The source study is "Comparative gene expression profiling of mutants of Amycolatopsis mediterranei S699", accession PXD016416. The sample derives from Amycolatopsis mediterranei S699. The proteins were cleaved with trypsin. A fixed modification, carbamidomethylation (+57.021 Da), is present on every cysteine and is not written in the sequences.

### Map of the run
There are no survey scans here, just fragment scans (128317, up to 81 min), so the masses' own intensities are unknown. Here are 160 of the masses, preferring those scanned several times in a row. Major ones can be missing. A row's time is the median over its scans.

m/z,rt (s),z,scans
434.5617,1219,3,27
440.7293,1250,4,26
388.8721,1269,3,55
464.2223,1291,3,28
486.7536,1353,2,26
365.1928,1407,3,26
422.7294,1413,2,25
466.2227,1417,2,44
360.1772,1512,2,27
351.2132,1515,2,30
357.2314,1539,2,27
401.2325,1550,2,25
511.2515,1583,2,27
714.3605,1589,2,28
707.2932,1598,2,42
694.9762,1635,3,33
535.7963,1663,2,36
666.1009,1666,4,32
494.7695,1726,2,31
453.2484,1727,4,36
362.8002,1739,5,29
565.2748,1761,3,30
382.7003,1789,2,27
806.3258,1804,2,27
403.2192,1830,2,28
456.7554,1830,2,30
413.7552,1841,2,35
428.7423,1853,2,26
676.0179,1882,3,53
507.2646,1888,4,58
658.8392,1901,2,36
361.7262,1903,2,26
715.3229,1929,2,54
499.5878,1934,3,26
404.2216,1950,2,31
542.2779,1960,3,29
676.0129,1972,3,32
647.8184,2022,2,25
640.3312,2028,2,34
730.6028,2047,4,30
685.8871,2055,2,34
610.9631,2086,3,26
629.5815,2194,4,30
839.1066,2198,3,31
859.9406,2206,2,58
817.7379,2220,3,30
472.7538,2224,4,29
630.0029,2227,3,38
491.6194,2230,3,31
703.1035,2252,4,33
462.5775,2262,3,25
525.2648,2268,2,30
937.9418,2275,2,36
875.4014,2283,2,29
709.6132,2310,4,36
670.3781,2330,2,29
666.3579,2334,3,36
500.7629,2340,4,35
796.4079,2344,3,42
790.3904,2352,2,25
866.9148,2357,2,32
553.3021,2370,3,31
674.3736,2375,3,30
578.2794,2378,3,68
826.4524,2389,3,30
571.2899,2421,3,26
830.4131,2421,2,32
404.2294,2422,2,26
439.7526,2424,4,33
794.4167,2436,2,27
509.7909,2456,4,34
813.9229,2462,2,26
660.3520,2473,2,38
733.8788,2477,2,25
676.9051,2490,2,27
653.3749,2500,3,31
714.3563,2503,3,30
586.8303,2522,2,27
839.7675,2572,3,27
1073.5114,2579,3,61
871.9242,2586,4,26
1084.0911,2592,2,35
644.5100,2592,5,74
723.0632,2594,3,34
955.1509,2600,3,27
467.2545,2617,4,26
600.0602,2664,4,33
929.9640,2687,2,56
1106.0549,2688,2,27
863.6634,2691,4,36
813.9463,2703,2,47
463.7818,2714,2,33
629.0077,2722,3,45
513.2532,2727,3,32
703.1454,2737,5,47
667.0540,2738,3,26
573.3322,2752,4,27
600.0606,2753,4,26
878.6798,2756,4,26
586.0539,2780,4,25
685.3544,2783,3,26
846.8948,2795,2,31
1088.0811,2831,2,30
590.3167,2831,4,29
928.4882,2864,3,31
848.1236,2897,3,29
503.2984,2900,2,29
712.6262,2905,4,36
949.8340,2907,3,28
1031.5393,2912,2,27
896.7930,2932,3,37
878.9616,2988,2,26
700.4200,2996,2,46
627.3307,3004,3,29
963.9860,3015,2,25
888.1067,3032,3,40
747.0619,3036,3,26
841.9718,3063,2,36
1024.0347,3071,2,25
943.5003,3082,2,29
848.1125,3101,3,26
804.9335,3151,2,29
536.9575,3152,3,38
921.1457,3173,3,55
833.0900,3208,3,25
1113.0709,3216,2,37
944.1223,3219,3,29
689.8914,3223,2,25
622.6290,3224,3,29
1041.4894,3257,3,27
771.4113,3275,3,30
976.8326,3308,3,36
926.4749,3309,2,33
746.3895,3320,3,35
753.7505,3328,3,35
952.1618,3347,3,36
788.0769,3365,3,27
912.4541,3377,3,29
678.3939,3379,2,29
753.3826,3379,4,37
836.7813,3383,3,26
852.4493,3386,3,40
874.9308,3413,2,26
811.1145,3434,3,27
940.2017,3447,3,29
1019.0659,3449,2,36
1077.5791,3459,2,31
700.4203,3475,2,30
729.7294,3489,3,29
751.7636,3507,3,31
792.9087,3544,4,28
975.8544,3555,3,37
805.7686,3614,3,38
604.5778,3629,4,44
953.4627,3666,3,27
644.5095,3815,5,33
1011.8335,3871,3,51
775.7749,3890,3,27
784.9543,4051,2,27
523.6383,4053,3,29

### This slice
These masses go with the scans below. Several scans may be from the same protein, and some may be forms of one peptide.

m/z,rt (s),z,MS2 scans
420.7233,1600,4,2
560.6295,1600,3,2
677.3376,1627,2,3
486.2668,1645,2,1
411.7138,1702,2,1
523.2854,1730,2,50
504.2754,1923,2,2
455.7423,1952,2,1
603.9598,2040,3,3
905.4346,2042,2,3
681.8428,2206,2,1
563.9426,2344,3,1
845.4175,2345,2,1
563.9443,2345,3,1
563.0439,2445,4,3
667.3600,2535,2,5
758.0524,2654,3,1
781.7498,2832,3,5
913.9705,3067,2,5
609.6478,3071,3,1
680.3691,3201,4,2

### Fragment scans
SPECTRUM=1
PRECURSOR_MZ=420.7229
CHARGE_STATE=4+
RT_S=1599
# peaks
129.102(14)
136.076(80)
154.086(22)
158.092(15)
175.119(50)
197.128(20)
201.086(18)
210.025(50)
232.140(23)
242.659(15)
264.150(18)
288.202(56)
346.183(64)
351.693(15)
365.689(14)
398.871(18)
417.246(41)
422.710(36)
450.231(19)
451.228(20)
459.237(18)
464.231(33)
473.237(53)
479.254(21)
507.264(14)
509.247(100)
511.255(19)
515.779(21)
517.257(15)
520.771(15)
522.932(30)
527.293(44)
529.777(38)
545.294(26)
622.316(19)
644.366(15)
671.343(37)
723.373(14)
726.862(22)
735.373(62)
Best match: IPQNRPHNTLYNGR
Est. probability: 0.99
Ions assigned: 136.076 imm Y, 158.092 y1-17, 175.119 y1, 232.140 y2, 346.183 y3, 479.254 b8^2, 509.247 y4, 520.771 b9-18^2, 522.932 y13^3, 529.777 b9^2, 671.343 y11^2, 723.373 y6, 726.862 y12-17^2, 735.373 y12^2

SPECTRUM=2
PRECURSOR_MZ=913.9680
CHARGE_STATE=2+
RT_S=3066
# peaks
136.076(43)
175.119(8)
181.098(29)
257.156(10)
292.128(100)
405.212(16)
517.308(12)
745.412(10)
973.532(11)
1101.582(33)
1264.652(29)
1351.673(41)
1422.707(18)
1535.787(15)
Best match: YQIASYQEVLDLTQR
Est. probability: 0.99
Ions assigned: 136.076 imm Y, 175.119 y1, 292.128 b2, 405.212 b3, 517.308 y4, 745.412 y6, 973.532 y8, 1101.582 y9, 1264.652 y10, 1351.673 y11, 1422.707 y12, 1535.787 y13

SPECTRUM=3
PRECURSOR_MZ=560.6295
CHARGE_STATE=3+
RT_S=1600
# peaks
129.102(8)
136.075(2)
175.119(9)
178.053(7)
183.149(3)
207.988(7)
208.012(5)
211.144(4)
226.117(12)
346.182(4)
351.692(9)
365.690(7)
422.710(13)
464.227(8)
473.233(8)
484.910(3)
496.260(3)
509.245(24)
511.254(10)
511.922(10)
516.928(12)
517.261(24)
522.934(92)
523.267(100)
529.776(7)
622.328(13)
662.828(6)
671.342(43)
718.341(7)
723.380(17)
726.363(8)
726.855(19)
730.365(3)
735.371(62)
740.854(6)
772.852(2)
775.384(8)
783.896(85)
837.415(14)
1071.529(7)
Same neutral mass as scan 1, in a different charge state and at about the same time. Recurring here: that scan's b9^2, y1, y3, y4, y6, y11^2, y12^2 and y13^3.
Best match: IPQNRPHNTLYNGR
Est. probability: 0.99
Ions assigned: 136.075 imm Y, 175.119 y1, 183.149 a2, 211.144 b2, 226.117 PQ internal, 346.182 y3, 496.260 PQNR internal, 509.245 y4, 522.934 y13^3, 523.267 y13^3 isotope, 529.776 b9^2, 622.328 y5, 662.828 y11-17^2, 671.342 y11^2, 723.380 y6, 726.363 y12-18^2, 726.855 y12-17^2, 735.371 y12^2, 775.384 y13-17^2, 783.896 y13^2, 837.415 y7, 1071.529 y9

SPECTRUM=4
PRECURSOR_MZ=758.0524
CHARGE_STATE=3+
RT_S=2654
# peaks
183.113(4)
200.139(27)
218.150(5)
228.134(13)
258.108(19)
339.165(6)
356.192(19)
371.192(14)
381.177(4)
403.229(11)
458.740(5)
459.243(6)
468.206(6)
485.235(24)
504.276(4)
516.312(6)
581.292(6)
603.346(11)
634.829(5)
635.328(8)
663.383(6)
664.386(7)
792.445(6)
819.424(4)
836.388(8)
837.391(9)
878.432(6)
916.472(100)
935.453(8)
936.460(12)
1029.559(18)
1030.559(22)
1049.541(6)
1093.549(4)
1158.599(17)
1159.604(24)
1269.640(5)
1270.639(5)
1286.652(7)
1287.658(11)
Best match: no confident match

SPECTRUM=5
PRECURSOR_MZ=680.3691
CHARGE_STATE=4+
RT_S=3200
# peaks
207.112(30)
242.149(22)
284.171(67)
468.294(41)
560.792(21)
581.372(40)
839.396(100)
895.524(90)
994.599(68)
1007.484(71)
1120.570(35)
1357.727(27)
Best match: NGLDRPDAPAIIQSFEVSNLIALHK
Est. probability: 0.90
Ions assigned: 242.149 IQ internal, 284.171 y2, 468.294 y4, 560.792 b11^2, 581.372 y5, 839.396 b8, 895.524 y8, 994.599 y9, 1007.484 b10, 1120.570 b11, 1357.727 y12

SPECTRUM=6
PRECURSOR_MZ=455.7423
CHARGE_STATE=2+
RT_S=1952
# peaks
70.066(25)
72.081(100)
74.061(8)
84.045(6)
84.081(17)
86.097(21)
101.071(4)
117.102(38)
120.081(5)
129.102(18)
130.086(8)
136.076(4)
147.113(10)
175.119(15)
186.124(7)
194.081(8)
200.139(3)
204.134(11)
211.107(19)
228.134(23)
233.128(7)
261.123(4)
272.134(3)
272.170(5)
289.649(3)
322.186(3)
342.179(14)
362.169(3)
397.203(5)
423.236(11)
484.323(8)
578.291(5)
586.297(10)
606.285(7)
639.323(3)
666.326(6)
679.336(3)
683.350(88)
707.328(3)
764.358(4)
Best match: VQPYTFR
Est. probability: 0.99
Ions assigned: 70.066 imm P, 72.081 imm V, 74.061 imm T, 84.045 imm Q-17, 101.071 imm Q, 120.081 imm F, 136.076 imm Y, 175.119 y1, 200.139 a2, 211.107 b2-17, 228.134 b2, 233.128 PY-28 internal, 261.123 PY internal, 322.186 y2, 342.179 y5^2, 362.169 PYT internal, 397.203 y6-18^2, 423.236 y3, 586.297 y4, 666.326 y5-17, 683.350 y5

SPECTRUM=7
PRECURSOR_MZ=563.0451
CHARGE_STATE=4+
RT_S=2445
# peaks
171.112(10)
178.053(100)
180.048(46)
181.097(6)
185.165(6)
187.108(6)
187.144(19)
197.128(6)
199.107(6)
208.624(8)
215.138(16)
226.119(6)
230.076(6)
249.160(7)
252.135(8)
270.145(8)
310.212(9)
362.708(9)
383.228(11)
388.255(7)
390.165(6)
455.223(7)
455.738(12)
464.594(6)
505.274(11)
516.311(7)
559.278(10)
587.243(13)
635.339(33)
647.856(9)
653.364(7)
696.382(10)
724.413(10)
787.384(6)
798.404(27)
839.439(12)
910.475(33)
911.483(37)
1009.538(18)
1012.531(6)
Best match: DKNDNLGTPTALVADAHQAGLK
Est. probability: 0.90
Ions assigned: 226.119 b2-18, 252.135 PTA-18 internal, 270.145 PTA internal, 362.708 y7^2, 383.228 PTAL internal, 388.255 y4, 455.738 y9^2, 464.594 y14^3, 505.274 y10^2, 516.311 y5, 587.243 b5, 647.856 y13^2, 653.364 y6, 696.382 y14^2, 724.413 y7, 839.439 y8, 910.475 y9, 1009.538 y10
Another precursor seems to contribute: LTIYPEYVK (2+, m/z 563.31): 215.138 b2, 635.339 y5, 798.404 y6, 911.483 y7, 1012.531 y8

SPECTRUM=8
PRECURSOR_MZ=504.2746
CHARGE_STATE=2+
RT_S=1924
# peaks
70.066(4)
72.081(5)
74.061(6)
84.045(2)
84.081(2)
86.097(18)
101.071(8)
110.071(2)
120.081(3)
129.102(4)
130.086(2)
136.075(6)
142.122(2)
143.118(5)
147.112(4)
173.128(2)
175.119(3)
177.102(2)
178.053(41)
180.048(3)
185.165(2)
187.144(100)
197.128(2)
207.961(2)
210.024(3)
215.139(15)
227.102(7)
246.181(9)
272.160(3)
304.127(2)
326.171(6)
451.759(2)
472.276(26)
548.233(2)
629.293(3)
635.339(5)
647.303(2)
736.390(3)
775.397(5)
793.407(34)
Best match: TLGTYPEVK
Est. probability: 0.99
Ions assigned: 70.066 imm P, 72.081 imm V, 74.061 a1, 84.045 imm E-18, 84.081 imm K-17, 86.097 imm L/I, 129.102 y1-18, 130.086 y1-17, 136.075 imm Y, 147.112 y1, 187.144 a2, 197.128 b2-18, 215.139 b2, 227.102 PE internal, 246.181 y2, 272.160 b3, 326.171 PEV internal, 472.276 y4, 635.339 y5, 736.390 y6, 775.397 y7-18, 793.407 y7

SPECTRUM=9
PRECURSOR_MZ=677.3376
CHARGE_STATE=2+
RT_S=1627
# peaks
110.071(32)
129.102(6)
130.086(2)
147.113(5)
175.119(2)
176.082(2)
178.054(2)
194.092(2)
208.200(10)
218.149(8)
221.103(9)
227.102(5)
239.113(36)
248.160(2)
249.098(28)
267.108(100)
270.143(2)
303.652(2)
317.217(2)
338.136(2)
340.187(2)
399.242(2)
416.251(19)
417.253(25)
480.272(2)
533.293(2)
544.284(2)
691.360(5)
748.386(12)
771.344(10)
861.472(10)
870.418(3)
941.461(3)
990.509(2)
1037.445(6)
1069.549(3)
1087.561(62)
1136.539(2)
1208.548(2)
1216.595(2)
Best match: HEPEIGGTTDVAK
Est. probability: 0.99
Ions assigned: 110.071 imm H, 129.102 y1-18, 130.086 y1-17, 147.113 y1, 218.149 y2, 227.102 EP internal, 239.113 a2, 249.098 b2-18, 267.108 b2, 317.217 y3, 340.187 PEI internal, 533.293 y5, 544.284 y11^2, 691.360 y7, 748.386 y8, 861.472 y9, 990.509 y10, 1037.445 b10, 1069.549 y11-18, 1087.561 y11, 1216.595 y12

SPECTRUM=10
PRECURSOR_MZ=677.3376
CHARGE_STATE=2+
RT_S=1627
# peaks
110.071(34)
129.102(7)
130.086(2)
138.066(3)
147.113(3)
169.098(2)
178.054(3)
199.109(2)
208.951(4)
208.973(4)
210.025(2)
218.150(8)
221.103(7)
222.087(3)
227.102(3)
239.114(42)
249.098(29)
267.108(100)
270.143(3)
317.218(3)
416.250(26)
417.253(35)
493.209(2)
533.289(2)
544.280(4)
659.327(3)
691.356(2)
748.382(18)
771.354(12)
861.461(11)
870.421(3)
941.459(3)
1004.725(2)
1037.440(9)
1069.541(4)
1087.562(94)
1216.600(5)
Same precursor as scan 9 and at about the same time. Shared peaks include that scan's y3, y5, y7, y8, y9, y11, y11^2 and y12.
Best match: HEPEIGGTTDVAK
Est. probability: 0.99
Ions assigned: 110.071 imm H, 129.102 y1-18, 130.086 y1-17, 147.113 y1, 199.109 EP-28 internal, 218.150 y2, 227.102 EP internal, 239.114 a2, 249.098 b2-18, 267.108 b2, 317.218 y3, 493.209 b4, 533.289 y5, 544.280 y11^2, 691.356 y7, 748.382 y8, 861.461 y9, 1037.440 b10, 1069.541 y11-18, 1087.562 y11, 1216.600 y12

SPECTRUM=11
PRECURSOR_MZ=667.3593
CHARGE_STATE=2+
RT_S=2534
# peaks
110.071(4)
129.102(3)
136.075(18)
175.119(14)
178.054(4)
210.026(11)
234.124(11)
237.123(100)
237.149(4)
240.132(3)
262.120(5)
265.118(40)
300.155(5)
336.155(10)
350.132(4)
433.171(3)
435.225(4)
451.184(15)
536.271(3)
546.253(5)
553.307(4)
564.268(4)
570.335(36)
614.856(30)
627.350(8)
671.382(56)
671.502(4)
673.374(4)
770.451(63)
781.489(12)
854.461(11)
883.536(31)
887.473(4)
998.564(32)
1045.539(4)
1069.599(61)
Best match: TYADLVTPQGLR
Est. probability: 0.99
Ions assigned: 136.075 imm Y, 175.119 y1, 237.123 a2, 265.118 b2, 300.155 ADL internal, 336.155 b3, 350.132 YAD internal, 433.171 b4-18, 451.184 b4, 536.271 a5, 546.253 b5-18, 553.307 y5-17, 564.268 b5, 570.335 y5, 671.382 y6, 770.451 y7, 883.536 y8, 998.564 y9, 1069.599 y10

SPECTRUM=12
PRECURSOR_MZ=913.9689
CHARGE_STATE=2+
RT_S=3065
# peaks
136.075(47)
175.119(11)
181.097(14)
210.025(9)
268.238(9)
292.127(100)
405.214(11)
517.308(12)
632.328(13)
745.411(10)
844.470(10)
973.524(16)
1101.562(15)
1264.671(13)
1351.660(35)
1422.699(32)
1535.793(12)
Same precursor as scan 2 and at about the same time. The peaks in common include that scan's y4, y6, y8, y9, y10, y11, y12 and y13.
Best match: YQIASYQEVLDLTQR
Est. probability: 0.99
Ions assigned: 136.075 imm Y, 175.119 y1, 292.127 b2, 405.214 b3, 517.308 y4, 632.328 y5, 745.411 y6, 844.470 y7, 973.524 y8, 1101.562 y9, 1264.671 y10, 1351.660 y11, 1422.699 y12, 1535.793 y13

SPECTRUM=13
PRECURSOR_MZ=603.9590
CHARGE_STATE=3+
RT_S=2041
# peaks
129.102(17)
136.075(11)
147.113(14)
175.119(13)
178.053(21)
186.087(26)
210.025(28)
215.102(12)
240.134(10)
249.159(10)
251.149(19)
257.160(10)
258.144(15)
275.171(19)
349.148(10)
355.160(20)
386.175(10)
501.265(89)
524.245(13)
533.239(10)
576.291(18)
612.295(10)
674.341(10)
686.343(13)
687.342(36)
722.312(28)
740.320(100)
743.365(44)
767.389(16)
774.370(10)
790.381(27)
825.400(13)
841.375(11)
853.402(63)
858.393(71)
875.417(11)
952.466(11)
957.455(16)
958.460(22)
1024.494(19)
Best match: LHGSESEIVDGGQPEQK
Est. probability: 0.99
Ions assigned: 129.102 y1-18, 147.113 y1, 186.087 GQ internal, 215.102 VD internal, 251.149 b2, 257.160 y2-18, 258.144 y2-17, 275.171 y2, 355.160 QPE internal, 501.265 y4, 524.245 b5, 612.295 y5-17, 686.343 y6, 722.312 b7-18, 740.320 b7, 743.365 y7, 841.375 y8-17, 853.402 b8, 858.393 y8, 952.466 b9, 957.455 y9

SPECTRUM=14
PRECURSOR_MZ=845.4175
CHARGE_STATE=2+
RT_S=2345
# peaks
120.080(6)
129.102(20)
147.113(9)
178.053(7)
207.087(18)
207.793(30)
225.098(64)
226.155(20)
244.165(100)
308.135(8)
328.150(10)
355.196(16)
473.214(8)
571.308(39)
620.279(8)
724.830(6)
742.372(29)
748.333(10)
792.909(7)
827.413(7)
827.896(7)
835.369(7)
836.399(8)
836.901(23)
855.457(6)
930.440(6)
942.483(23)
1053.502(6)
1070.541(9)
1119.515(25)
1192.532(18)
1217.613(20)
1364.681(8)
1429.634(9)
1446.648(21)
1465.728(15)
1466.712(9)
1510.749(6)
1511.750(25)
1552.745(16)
Best match: HSTFFQSIGNPTEPK
Est. probability: 0.99
Ions assigned: 120.080 imm F, 129.102 y1-18, 147.113 y1, 207.087 b2-18, 225.098 b2, 226.155 y2-18, 244.165 y2, 308.135 b3-18, 328.150 PTE internal, 355.196 y3-18, 473.214 b4, 571.308 y5, 620.279 b5, 742.372 y7, 748.333 b6, 835.369 b7, 836.399 prec-18^2, 836.901 prec-17^2, 855.457 y8, 930.440 b8-18, 942.483 y9, 1053.502 y10-17, 1070.541 y10, 1119.515 b10, 1217.613 y11, 1364.681 y12, 1429.634 b13-17, 1446.648 b13, 1465.728 y13, 1552.745 y14

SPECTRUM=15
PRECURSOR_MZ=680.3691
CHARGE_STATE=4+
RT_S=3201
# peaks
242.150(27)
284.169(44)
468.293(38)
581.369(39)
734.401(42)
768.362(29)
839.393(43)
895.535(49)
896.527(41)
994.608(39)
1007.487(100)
The same precursor as scan 5 and at about the same time. Recurring here: scan 5's b8, b10, y2, y4, y5, y8 and y9.
Best match: NGLDRPDAPAIIQSFEVSNLIALHK
Est. probability: 0.90
Ions assigned: 242.150 IQ internal, 284.169 y2, 468.293 y4, 581.369 y5, 734.401 y13-18^2, 768.362 b7, 839.393 b8, 895.535 y8, 994.608 y9, 1007.487 b10

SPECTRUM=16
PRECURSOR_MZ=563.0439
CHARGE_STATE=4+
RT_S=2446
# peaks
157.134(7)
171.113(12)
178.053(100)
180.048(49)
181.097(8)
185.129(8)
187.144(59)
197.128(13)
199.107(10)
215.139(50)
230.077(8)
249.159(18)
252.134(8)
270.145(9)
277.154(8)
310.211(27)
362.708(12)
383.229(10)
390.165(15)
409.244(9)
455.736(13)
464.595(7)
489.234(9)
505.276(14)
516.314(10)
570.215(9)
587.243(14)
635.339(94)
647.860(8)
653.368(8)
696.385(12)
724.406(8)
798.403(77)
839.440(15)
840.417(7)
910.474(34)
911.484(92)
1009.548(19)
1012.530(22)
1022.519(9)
The same precursor as scan 7 and at about the same time. Shared peaks include scan 7's y8, y9, y9^2, y10, y10^2, y13^2, y14^2 and y14^3.
Best match: DKNDNLGTPTALVADAHQAGLK
Est. probability: 0.90
Ions assigned: 362.708 y7^2, 455.736 y9^2, 464.595 y14^3, 505.276 y10^2, 516.314 y5, 570.215 b5-17, 587.243 b5, 647.860 y13^2, 653.368 y6, 696.385 y14^2, 724.406 y7, 839.440 y8, 910.474 y9, 1009.548 y10
Another precursor seems to contribute: LTIYPEYVK (2+, m/z 563.31): 215.139 b2, 409.244 y3, 635.339 y5, 798.403 y6, 911.484 y7, 1012.530 y8

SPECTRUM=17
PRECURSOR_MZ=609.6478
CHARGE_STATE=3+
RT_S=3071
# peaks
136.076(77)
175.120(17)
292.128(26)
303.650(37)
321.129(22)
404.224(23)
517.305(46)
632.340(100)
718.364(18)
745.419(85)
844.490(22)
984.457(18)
Same neutral mass as scan 2, at another charge and at about the same time. The peaks in common include scan 2's b2, y1, y4 and y6.
Best match: YQIASYQEVLDLTQR
Est. probability: 0.99
Ions assigned: 136.076 imm Y, 175.120 y1, 292.128 b2, 404.224 y3, 517.305 y4, 632.340 y5, 745.419 y6, 844.490 y7

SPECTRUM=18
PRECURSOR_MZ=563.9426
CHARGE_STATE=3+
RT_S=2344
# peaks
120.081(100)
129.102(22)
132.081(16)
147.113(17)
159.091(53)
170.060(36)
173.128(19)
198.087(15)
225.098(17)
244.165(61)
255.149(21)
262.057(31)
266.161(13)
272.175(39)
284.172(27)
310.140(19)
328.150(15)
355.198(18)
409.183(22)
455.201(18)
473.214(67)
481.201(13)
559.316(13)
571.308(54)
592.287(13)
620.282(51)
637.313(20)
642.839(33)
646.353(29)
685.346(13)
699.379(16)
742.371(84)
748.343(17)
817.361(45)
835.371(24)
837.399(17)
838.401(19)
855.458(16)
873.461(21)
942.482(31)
The same neutral mass as scan 14, in a different charge state and at about the same time. The peaks in common include that scan's b6, b7, y1, y2, y5, y7, y8 and y9.
Best match: HSTFFQSIGNPTEPK
Est. probability: 0.90
Ions assigned: 120.081 imm F, 129.102 y1-18, 147.113 y1, 225.098 b2, 244.165 y2, 310.140 PTE-18 internal, 328.150 PTE internal, 355.198 y3-18, 409.183 b7-18^2, 455.201 b4-18, 473.214 b4, 571.308 y5, 592.287 a5, 620.282 b5, 685.346 y6, 742.371 y7, 748.343 b6, 817.361 b7-18, 835.371 b7, 855.458 y8, 942.482 y9

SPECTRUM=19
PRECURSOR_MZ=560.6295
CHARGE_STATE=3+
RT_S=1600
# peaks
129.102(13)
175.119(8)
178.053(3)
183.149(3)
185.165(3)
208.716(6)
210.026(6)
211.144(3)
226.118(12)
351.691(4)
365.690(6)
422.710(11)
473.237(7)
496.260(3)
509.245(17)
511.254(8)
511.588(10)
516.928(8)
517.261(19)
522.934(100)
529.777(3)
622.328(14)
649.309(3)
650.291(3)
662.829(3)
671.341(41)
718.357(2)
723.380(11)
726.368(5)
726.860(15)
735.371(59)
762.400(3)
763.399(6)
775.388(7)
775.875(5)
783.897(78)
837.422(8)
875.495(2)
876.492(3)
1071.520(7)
The same precursor as scan 3 and at about the same time. Recurring here: that scan's y4, y5, y6, y7, y11^2, y12^2, y13^2 and y13^3.
Best match: IPQNRPHNTLYNGR
Est. probability: 0.99
Ions assigned: 175.119 y1, 183.149 a2, 211.144 b2, 226.118 PQ internal, 496.260 PQNR internal, 509.245 y4, 522.934 y13^3, 529.777 b9^2, 622.328 y5, 662.829 y11-17^2, 671.341 y11^2, 723.380 y6, 726.368 y12-18^2, 726.860 y12-17^2, 735.371 y12^2, 775.388 y13-17^2, 783.897 y13^2, 837.422 y7

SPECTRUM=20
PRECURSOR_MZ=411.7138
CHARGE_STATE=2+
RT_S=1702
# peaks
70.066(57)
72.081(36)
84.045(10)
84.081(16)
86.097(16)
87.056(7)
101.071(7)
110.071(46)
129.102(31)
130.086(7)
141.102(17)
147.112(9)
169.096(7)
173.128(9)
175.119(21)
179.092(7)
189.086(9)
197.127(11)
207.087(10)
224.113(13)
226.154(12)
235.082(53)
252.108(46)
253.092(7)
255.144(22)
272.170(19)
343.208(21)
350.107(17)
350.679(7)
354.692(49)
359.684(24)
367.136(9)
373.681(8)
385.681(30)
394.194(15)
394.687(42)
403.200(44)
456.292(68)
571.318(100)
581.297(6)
Best match: NHDLAPR
Est. probability: 0.99
Ions assigned: 70.066 imm P, 86.097 imm L/I, 87.056 a1, 110.071 imm H, 141.102 AP-28 internal, 169.096 AP internal, 175.119 y1, 224.113 a2, 235.082 b2-17, 252.108 b2, 253.092 HD internal, 255.144 y2-17, 272.170 y2, 343.208 y3, 350.107 b3-17, 354.692 y6^2, 367.136 b3, 403.200 prec-17^2, 456.292 y4, 571.318 y5

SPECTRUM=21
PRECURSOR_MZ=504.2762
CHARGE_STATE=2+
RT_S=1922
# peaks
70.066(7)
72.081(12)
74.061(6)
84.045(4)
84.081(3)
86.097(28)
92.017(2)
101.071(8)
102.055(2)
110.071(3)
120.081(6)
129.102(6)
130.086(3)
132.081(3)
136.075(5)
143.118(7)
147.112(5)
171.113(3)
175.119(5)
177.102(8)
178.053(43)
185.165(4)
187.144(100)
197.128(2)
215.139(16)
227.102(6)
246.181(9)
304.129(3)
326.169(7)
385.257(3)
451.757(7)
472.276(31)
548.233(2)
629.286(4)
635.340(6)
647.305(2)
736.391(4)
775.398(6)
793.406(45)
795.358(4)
The same precursor as scan 8 and at about the same time. Shared peaks include that scan's b2, y1, y2, y4, y5, y6 and y7.
Best match: TLGTYPEVK
Est. probability: 0.99
Ions assigned: 70.066 imm P, 72.081 imm V, 74.061 a1, 84.045 imm E-18, 84.081 imm K-17, 86.097 imm L/I, 102.055 imm E, 129.102 y1-18, 130.086 y1-17, 136.075 imm Y, 143.118 LG-28 internal, 147.112 y1, 171.113 LG internal, 187.144 a2, 197.128 b2-18, 215.139 b2, 227.102 PE internal, 246.181 y2, 326.169 PEV internal, 472.276 y4, 635.340 y5, 736.391 y6, 775.398 y7-18, 793.406 y7

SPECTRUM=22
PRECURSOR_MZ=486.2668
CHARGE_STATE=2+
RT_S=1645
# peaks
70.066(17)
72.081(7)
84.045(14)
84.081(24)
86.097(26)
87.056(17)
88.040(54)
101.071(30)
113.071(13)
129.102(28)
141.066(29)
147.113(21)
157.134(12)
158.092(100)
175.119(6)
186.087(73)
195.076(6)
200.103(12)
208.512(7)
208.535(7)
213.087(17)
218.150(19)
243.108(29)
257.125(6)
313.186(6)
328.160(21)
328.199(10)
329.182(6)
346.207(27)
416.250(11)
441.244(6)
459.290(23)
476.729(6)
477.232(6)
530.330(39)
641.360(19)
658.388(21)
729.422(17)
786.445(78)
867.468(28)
Best match: NAGAQAIQAK
Est. probability: 0.99
Ions assigned: 84.045 imm Q-17, 84.081 imm K-17, 86.097 imm L/I, 87.056 a1, 101.071 imm Q, 129.102 y1-18, 147.113 y1, 158.092 a2, 186.087 b2, 200.103 AQ internal, 218.150 y2, 243.108 b3, 257.125 GAQ internal, 313.186 QAI internal, 328.160 AGAQ internal, 328.199 y3-18, 329.182 y3-17, 346.207 y3, 441.244 QAIQ internal, 459.290 y4, 530.330 y5, 641.360 y6-17, 658.388 y6, 729.422 y7, 786.445 y8

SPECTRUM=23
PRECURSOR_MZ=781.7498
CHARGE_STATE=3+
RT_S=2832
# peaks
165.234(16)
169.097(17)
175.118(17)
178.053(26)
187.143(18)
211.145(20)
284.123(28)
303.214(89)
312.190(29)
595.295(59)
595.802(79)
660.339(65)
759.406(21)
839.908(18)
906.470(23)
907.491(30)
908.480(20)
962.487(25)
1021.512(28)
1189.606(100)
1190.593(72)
Best match: TPLLQLTSATGAPADFVANGDKR
Est. probability: 0.90
Ions assigned: 169.097 AP internal, 175.118 y1, 211.145 PL internal, 284.123 PAD internal, 303.214 y2, 312.190 b3, 595.295 y11^2, 595.802 y11^2 isotope, 660.339 y6, 759.406 y7, 906.470 y8, 1021.512 y9, 1189.606 y11

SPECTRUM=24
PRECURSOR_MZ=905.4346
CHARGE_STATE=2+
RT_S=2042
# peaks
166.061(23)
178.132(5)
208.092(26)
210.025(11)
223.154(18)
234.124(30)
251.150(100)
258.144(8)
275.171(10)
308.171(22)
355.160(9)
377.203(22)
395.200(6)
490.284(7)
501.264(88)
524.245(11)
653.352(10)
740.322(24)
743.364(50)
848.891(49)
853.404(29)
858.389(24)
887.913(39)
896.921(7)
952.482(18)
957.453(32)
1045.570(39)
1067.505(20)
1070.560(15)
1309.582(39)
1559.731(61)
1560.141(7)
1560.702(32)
Same neutral mass as scan 13, at another charge and at about the same time. Shared peaks include scan 13's b7, b8, b9, y2, y4, y7, y8 and y9.
Best match: LHGSESEIVDGGQPEQK
Est. probability: 0.99
Ions assigned: 223.154 a2, 251.150 b2, 258.144 y2-17, 275.171 y2, 308.171 b3, 355.160 QPE internal, 395.200 b4, 501.264 y4, 524.245 b5, 740.322 b7, 743.364 y7, 848.891 y16^2, 853.404 b8, 858.389 y8, 896.921 prec-17^2, 952.482 b9, 957.453 y9, 1067.505 b10, 1070.560 y10, 1309.582 b13, 1559.731 y15

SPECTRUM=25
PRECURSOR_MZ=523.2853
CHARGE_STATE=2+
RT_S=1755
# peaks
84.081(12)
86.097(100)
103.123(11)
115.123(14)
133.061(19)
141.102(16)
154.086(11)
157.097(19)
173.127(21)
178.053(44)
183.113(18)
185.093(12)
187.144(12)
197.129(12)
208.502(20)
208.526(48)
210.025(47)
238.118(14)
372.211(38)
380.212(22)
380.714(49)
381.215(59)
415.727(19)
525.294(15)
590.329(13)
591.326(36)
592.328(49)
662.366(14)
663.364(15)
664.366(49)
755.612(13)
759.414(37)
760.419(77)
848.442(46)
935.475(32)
Best match: none found

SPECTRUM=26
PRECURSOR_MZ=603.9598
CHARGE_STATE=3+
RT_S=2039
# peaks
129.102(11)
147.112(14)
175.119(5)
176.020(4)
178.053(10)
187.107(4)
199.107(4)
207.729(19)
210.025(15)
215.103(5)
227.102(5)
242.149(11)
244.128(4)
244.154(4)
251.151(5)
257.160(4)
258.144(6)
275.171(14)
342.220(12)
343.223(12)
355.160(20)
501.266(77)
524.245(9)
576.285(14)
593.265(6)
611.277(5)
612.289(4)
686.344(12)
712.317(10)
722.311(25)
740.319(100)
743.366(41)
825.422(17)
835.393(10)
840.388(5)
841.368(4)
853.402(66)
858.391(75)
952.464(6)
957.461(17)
Same precursor as scan 13 and at about the same time. Recurring here: scan 13's b9, y1, y2, y4, y6, y7, y8 and y9.
Best match: LHGSESEIVDGGQPEQK
Est. probability: 0.99
Ions assigned: 129.102 y1-18, 147.112 y1, 187.107 VD-28 internal, 199.107 PE-28 internal, 215.103 VD internal, 227.102 PE internal, 251.151 b2, 257.160 y2-18, 258.144 y2-17, 275.171 y2, 355.160 QPE internal, 501.266 y4, 524.245 b5, 593.265 b6-18, 611.277 b6, 686.344 y6, 722.311 b7-18, 740.319 b7, 743.366 y7, 835.393 b8-18, 840.388 y8-18, 841.368 y8-17, 853.402 b8, 858.391 y8, 952.464 b9, 957.461 y9

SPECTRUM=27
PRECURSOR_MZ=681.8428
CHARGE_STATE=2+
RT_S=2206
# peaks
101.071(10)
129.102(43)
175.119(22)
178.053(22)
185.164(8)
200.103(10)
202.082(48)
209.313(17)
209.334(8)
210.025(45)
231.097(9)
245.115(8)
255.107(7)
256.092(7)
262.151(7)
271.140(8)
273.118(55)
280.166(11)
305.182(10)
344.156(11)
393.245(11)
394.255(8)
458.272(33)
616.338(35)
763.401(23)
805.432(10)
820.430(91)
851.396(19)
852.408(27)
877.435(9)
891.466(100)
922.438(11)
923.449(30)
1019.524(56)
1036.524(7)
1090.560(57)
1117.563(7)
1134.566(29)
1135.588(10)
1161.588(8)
Best match: NSAAQAGFGTPVSR
Est. probability: 0.99
Ions assigned: 101.071 imm Q, 175.119 y1, 200.103 AQ internal, 202.082 b2, 255.107 b3-18, 256.092 b3-17, 262.151 y2, 271.140 AAQ internal, 273.118 b3, 344.156 b4, 458.272 y4, 616.338 y6, 763.401 y7, 820.430 y8, 891.466 y9, 1019.524 y10, 1090.560 y11, 1161.588 y12

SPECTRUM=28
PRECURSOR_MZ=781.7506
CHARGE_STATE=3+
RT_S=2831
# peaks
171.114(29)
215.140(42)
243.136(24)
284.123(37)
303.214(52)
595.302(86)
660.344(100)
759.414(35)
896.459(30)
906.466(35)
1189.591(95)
The same precursor as scan 23 and at about the same time. Shared peaks include that scan's y2, y6, y7, y8, y11 and y11^2.
Best match: TPLLQLTSATGAPADFVANGDKR
Est. probability: 0.60
Other candidates: another sequence or form [0.40]
Ions assigned: 171.114 a2, 215.140 LT internal, 284.123 PAD internal, 303.214 y2, 595.302 y11^2, 660.344 y6, 759.414 y7, 906.466 y8, 1189.591 y11

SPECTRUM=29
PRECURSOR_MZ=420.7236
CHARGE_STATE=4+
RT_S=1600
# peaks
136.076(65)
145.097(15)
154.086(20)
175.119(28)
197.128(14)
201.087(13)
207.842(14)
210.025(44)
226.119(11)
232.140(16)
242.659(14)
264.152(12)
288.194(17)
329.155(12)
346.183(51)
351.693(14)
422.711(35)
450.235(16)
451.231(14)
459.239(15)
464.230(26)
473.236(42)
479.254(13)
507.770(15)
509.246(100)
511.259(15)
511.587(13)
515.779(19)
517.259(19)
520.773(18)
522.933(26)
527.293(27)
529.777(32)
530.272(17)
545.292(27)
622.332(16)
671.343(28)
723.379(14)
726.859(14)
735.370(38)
Same neutral mass as scan 3, in a different charge state and at about the same time. Shared peaks include scan 3's y1, y3, y4, y5, y6, y11^2, y12^2 and y13^3.
Best match: IPQNRPHNTLYNGR
Est. probability: 0.99
Ions assigned: 136.076 imm Y, 175.119 y1, 226.119 PQ internal, 232.140 y2, 329.155 y3-17, 346.183 y3, 479.254 b8^2, 509.246 y4, 520.773 b9-18^2, 522.933 y13^3, 529.777 b9^2, 622.332 y5, 671.343 y11^2, 723.379 y6, 726.859 y12-17^2, 735.370 y12^2

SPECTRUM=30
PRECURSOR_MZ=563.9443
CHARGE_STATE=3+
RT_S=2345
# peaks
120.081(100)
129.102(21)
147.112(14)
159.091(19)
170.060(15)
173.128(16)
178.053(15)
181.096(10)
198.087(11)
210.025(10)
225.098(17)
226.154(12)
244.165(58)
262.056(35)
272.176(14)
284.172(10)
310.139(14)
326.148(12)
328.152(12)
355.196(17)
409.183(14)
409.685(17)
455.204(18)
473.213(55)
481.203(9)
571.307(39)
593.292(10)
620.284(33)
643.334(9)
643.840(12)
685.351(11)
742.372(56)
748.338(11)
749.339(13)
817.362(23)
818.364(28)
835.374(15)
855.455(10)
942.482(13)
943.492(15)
The same precursor as scan 18 and at about the same time. Shared peaks include that scan's b7, y1, y2, y5, y6, y7, y8 and y9.
Best match: HSTFFQSIGNPTEPK
Est. probability: 0.99
Ions assigned: 120.081 imm F, 129.102 y1-18, 147.112 y1, 225.098 b2, 226.154 y2-18, 244.165 y2, 310.139 PTE-18 internal, 326.148 b3, 328.152 PTE internal, 355.196 y3-18, 409.183 b7-18^2, 455.204 b4-18, 473.213 b4, 571.307 y5, 620.284 b5, 685.351 y6, 742.372 y7, 748.338 b6, 817.362 b7-18, 835.374 b7, 855.455 y8, 942.482 y9, 943.492 y9 isotope

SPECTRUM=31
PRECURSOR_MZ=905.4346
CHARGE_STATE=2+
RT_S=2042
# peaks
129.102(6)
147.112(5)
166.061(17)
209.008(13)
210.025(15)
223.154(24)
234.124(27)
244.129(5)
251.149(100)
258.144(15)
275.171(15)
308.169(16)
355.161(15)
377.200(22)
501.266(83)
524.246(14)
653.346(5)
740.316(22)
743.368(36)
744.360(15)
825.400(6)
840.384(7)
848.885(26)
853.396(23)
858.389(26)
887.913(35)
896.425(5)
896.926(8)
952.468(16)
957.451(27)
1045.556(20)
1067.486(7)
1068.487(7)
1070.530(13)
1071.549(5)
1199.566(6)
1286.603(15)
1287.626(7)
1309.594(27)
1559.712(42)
Same precursor as scan 24 and at about the same time. Shared peaks include that scan's b13, y2, y4, y7, y8, y9, y15 and y16^2.
Best match: LHGSESEIVDGGQPEQK
Est. probability: 0.99
Ions assigned: 129.102 y1-18, 147.112 y1, 223.154 a2, 251.149 b2, 258.144 y2-17, 275.171 y2, 308.169 b3, 355.161 QPE internal, 377.200 b4-18, 501.266 y4, 524.246 b5, 740.316 b7, 743.368 y7, 825.400 a8, 840.384 y8-18, 848.885 y16^2, 853.396 b8, 858.389 y8, 896.425 prec-18^2, 896.926 prec-17^2, 952.468 b9, 957.451 y9, 1067.486 b10, 1068.487 b10 isotope, 1070.530 y10, 1199.566 y11, 1286.603 y12, 1309.594 b13, 1559.712 y15

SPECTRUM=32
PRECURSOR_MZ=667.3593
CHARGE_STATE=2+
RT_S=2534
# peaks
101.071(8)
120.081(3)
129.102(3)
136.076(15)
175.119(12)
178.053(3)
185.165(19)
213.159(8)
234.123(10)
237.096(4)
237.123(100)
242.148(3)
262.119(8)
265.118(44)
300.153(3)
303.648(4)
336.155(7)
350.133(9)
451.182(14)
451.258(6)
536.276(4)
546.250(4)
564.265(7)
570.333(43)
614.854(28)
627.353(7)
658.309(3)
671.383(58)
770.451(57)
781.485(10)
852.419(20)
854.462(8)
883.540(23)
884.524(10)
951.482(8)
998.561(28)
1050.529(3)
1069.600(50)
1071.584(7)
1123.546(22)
Same precursor as scan 11 and at about the same time. Recurring here: scan 11's b5, y1, y5, y6, y7, y8, y9 and y10.
Best match: TYADLVTPQGLR
Est. probability: 0.99
Ions assigned: 101.071 imm Q, 136.076 imm Y, 175.119 y1, 185.165 LV-28 internal, 213.159 LV internal, 237.123 a2, 265.118 b2, 300.153 ADL internal, 336.155 b3, 350.133 YAD internal, 451.182 b4, 546.250 b5-18, 564.265 b5, 570.333 y5, 671.383 y6, 770.451 y7, 883.540 y8, 998.561 y9, 1069.600 y10

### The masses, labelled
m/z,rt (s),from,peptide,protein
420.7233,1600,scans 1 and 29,IPQNRPHNTLYNGR,glycerophosphodiester phosphodiesterase (A0A9R0UEA7)
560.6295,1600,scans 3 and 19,IPQNRPHNTLYNGR,glycerophosphodiester phosphodiesterase (A0A9R0UEA7)
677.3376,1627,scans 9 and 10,HEPEIGGTTDVAK,glycerophosphodiester phosphodiesterase (A0A9R0UEA7)
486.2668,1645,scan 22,NAGAQAIQAK,NLP/P60-family protein (A0A9R0P1H2)
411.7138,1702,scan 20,NHDLAPR,rbpA
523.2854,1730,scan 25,unknown,-
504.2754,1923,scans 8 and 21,TLGTYPEVK,glycerophosphodiester phosphodiesterase (A0A9R0UEA7)
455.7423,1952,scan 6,VQPYTFR,glycerophosphodiester phosphodiesterase (A0A9R0UEA7)
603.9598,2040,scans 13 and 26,LHGSESEIVDGGQPEQK,rbpA
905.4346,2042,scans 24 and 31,LHGSESEIVDGGQPEQK,rbpA
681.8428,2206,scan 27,NSAAQAGFGTPVSR,NLP/P60-family protein (A0A9R0P1H2)
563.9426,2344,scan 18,HSTFFQSIGNPTEPK,glycerophosphodiester phosphodiesterase (A0A9R0UEA7)
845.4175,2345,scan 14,HSTFFQSIGNPTEPK,glycerophosphodiester phosphodiesterase (A0A9R0UEA7)
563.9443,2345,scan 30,HSTFFQSIGNPTEPK,glycerophosphodiester phosphodiesterase (A0A9R0UEA7)
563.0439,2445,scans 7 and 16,DKNDNLGTPTALVADAHQAGLK,glycerophosphodiester phosphodiesterase (A0A9R0UEA7)
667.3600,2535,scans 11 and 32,TYADLVTPQGLR,glycerophosphodiester phosphodiesterase (A0A9R0UEA7)
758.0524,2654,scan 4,unknown,-
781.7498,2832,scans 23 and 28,TPLLQLTSATGAPADFVANGDKR,glycerophosphodiester phosphodiesterase (A0A9R0UEA7)
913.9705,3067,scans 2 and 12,YQIASYQEVLDLTQR,glycerophosphodiester phosphodiesterase (A0A9R0UEA7)
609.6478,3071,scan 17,YQIASYQEVLDLTQR,glycerophosphodiester phosphodiesterase (A0A9R0UEA7)
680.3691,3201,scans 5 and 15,NGLDRPDAPAIIQSFEVSNLIALHK,glycerophosphodiester phosphodiesterase (A0A9R0UEA7)

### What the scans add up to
- Scans 1, 2, 3, 5, 6, 7, 8, 9, 10, 11, 12, 14, 15, 16, 17, 18, 19, 21, 23, 29, 30 and 32: 10 peptides of glycerophosphodiester phosphodiesterase (RAM_46605, A0A9R0UEA7). These scans cover residues 94-106, 146-174, 182-205, 213-237, 241-275 and 295-323 of its 378 residues. Scan 28 may belong here too.
- Scans 13, 20, 24, 26 and 31: 2 peptides of RNA polymerase-binding protein RbpA (rbpA, A0A9R0NZ46). These scans cover residues 21-27 and 58-74 of its 115 residues.
- Scans 22 and 27: 2 peptides of NLP/P60-family protein (RAM_30125, A0A9R0P1H2). These scans cover residues 92-101 and 284-297 of its 351 residues.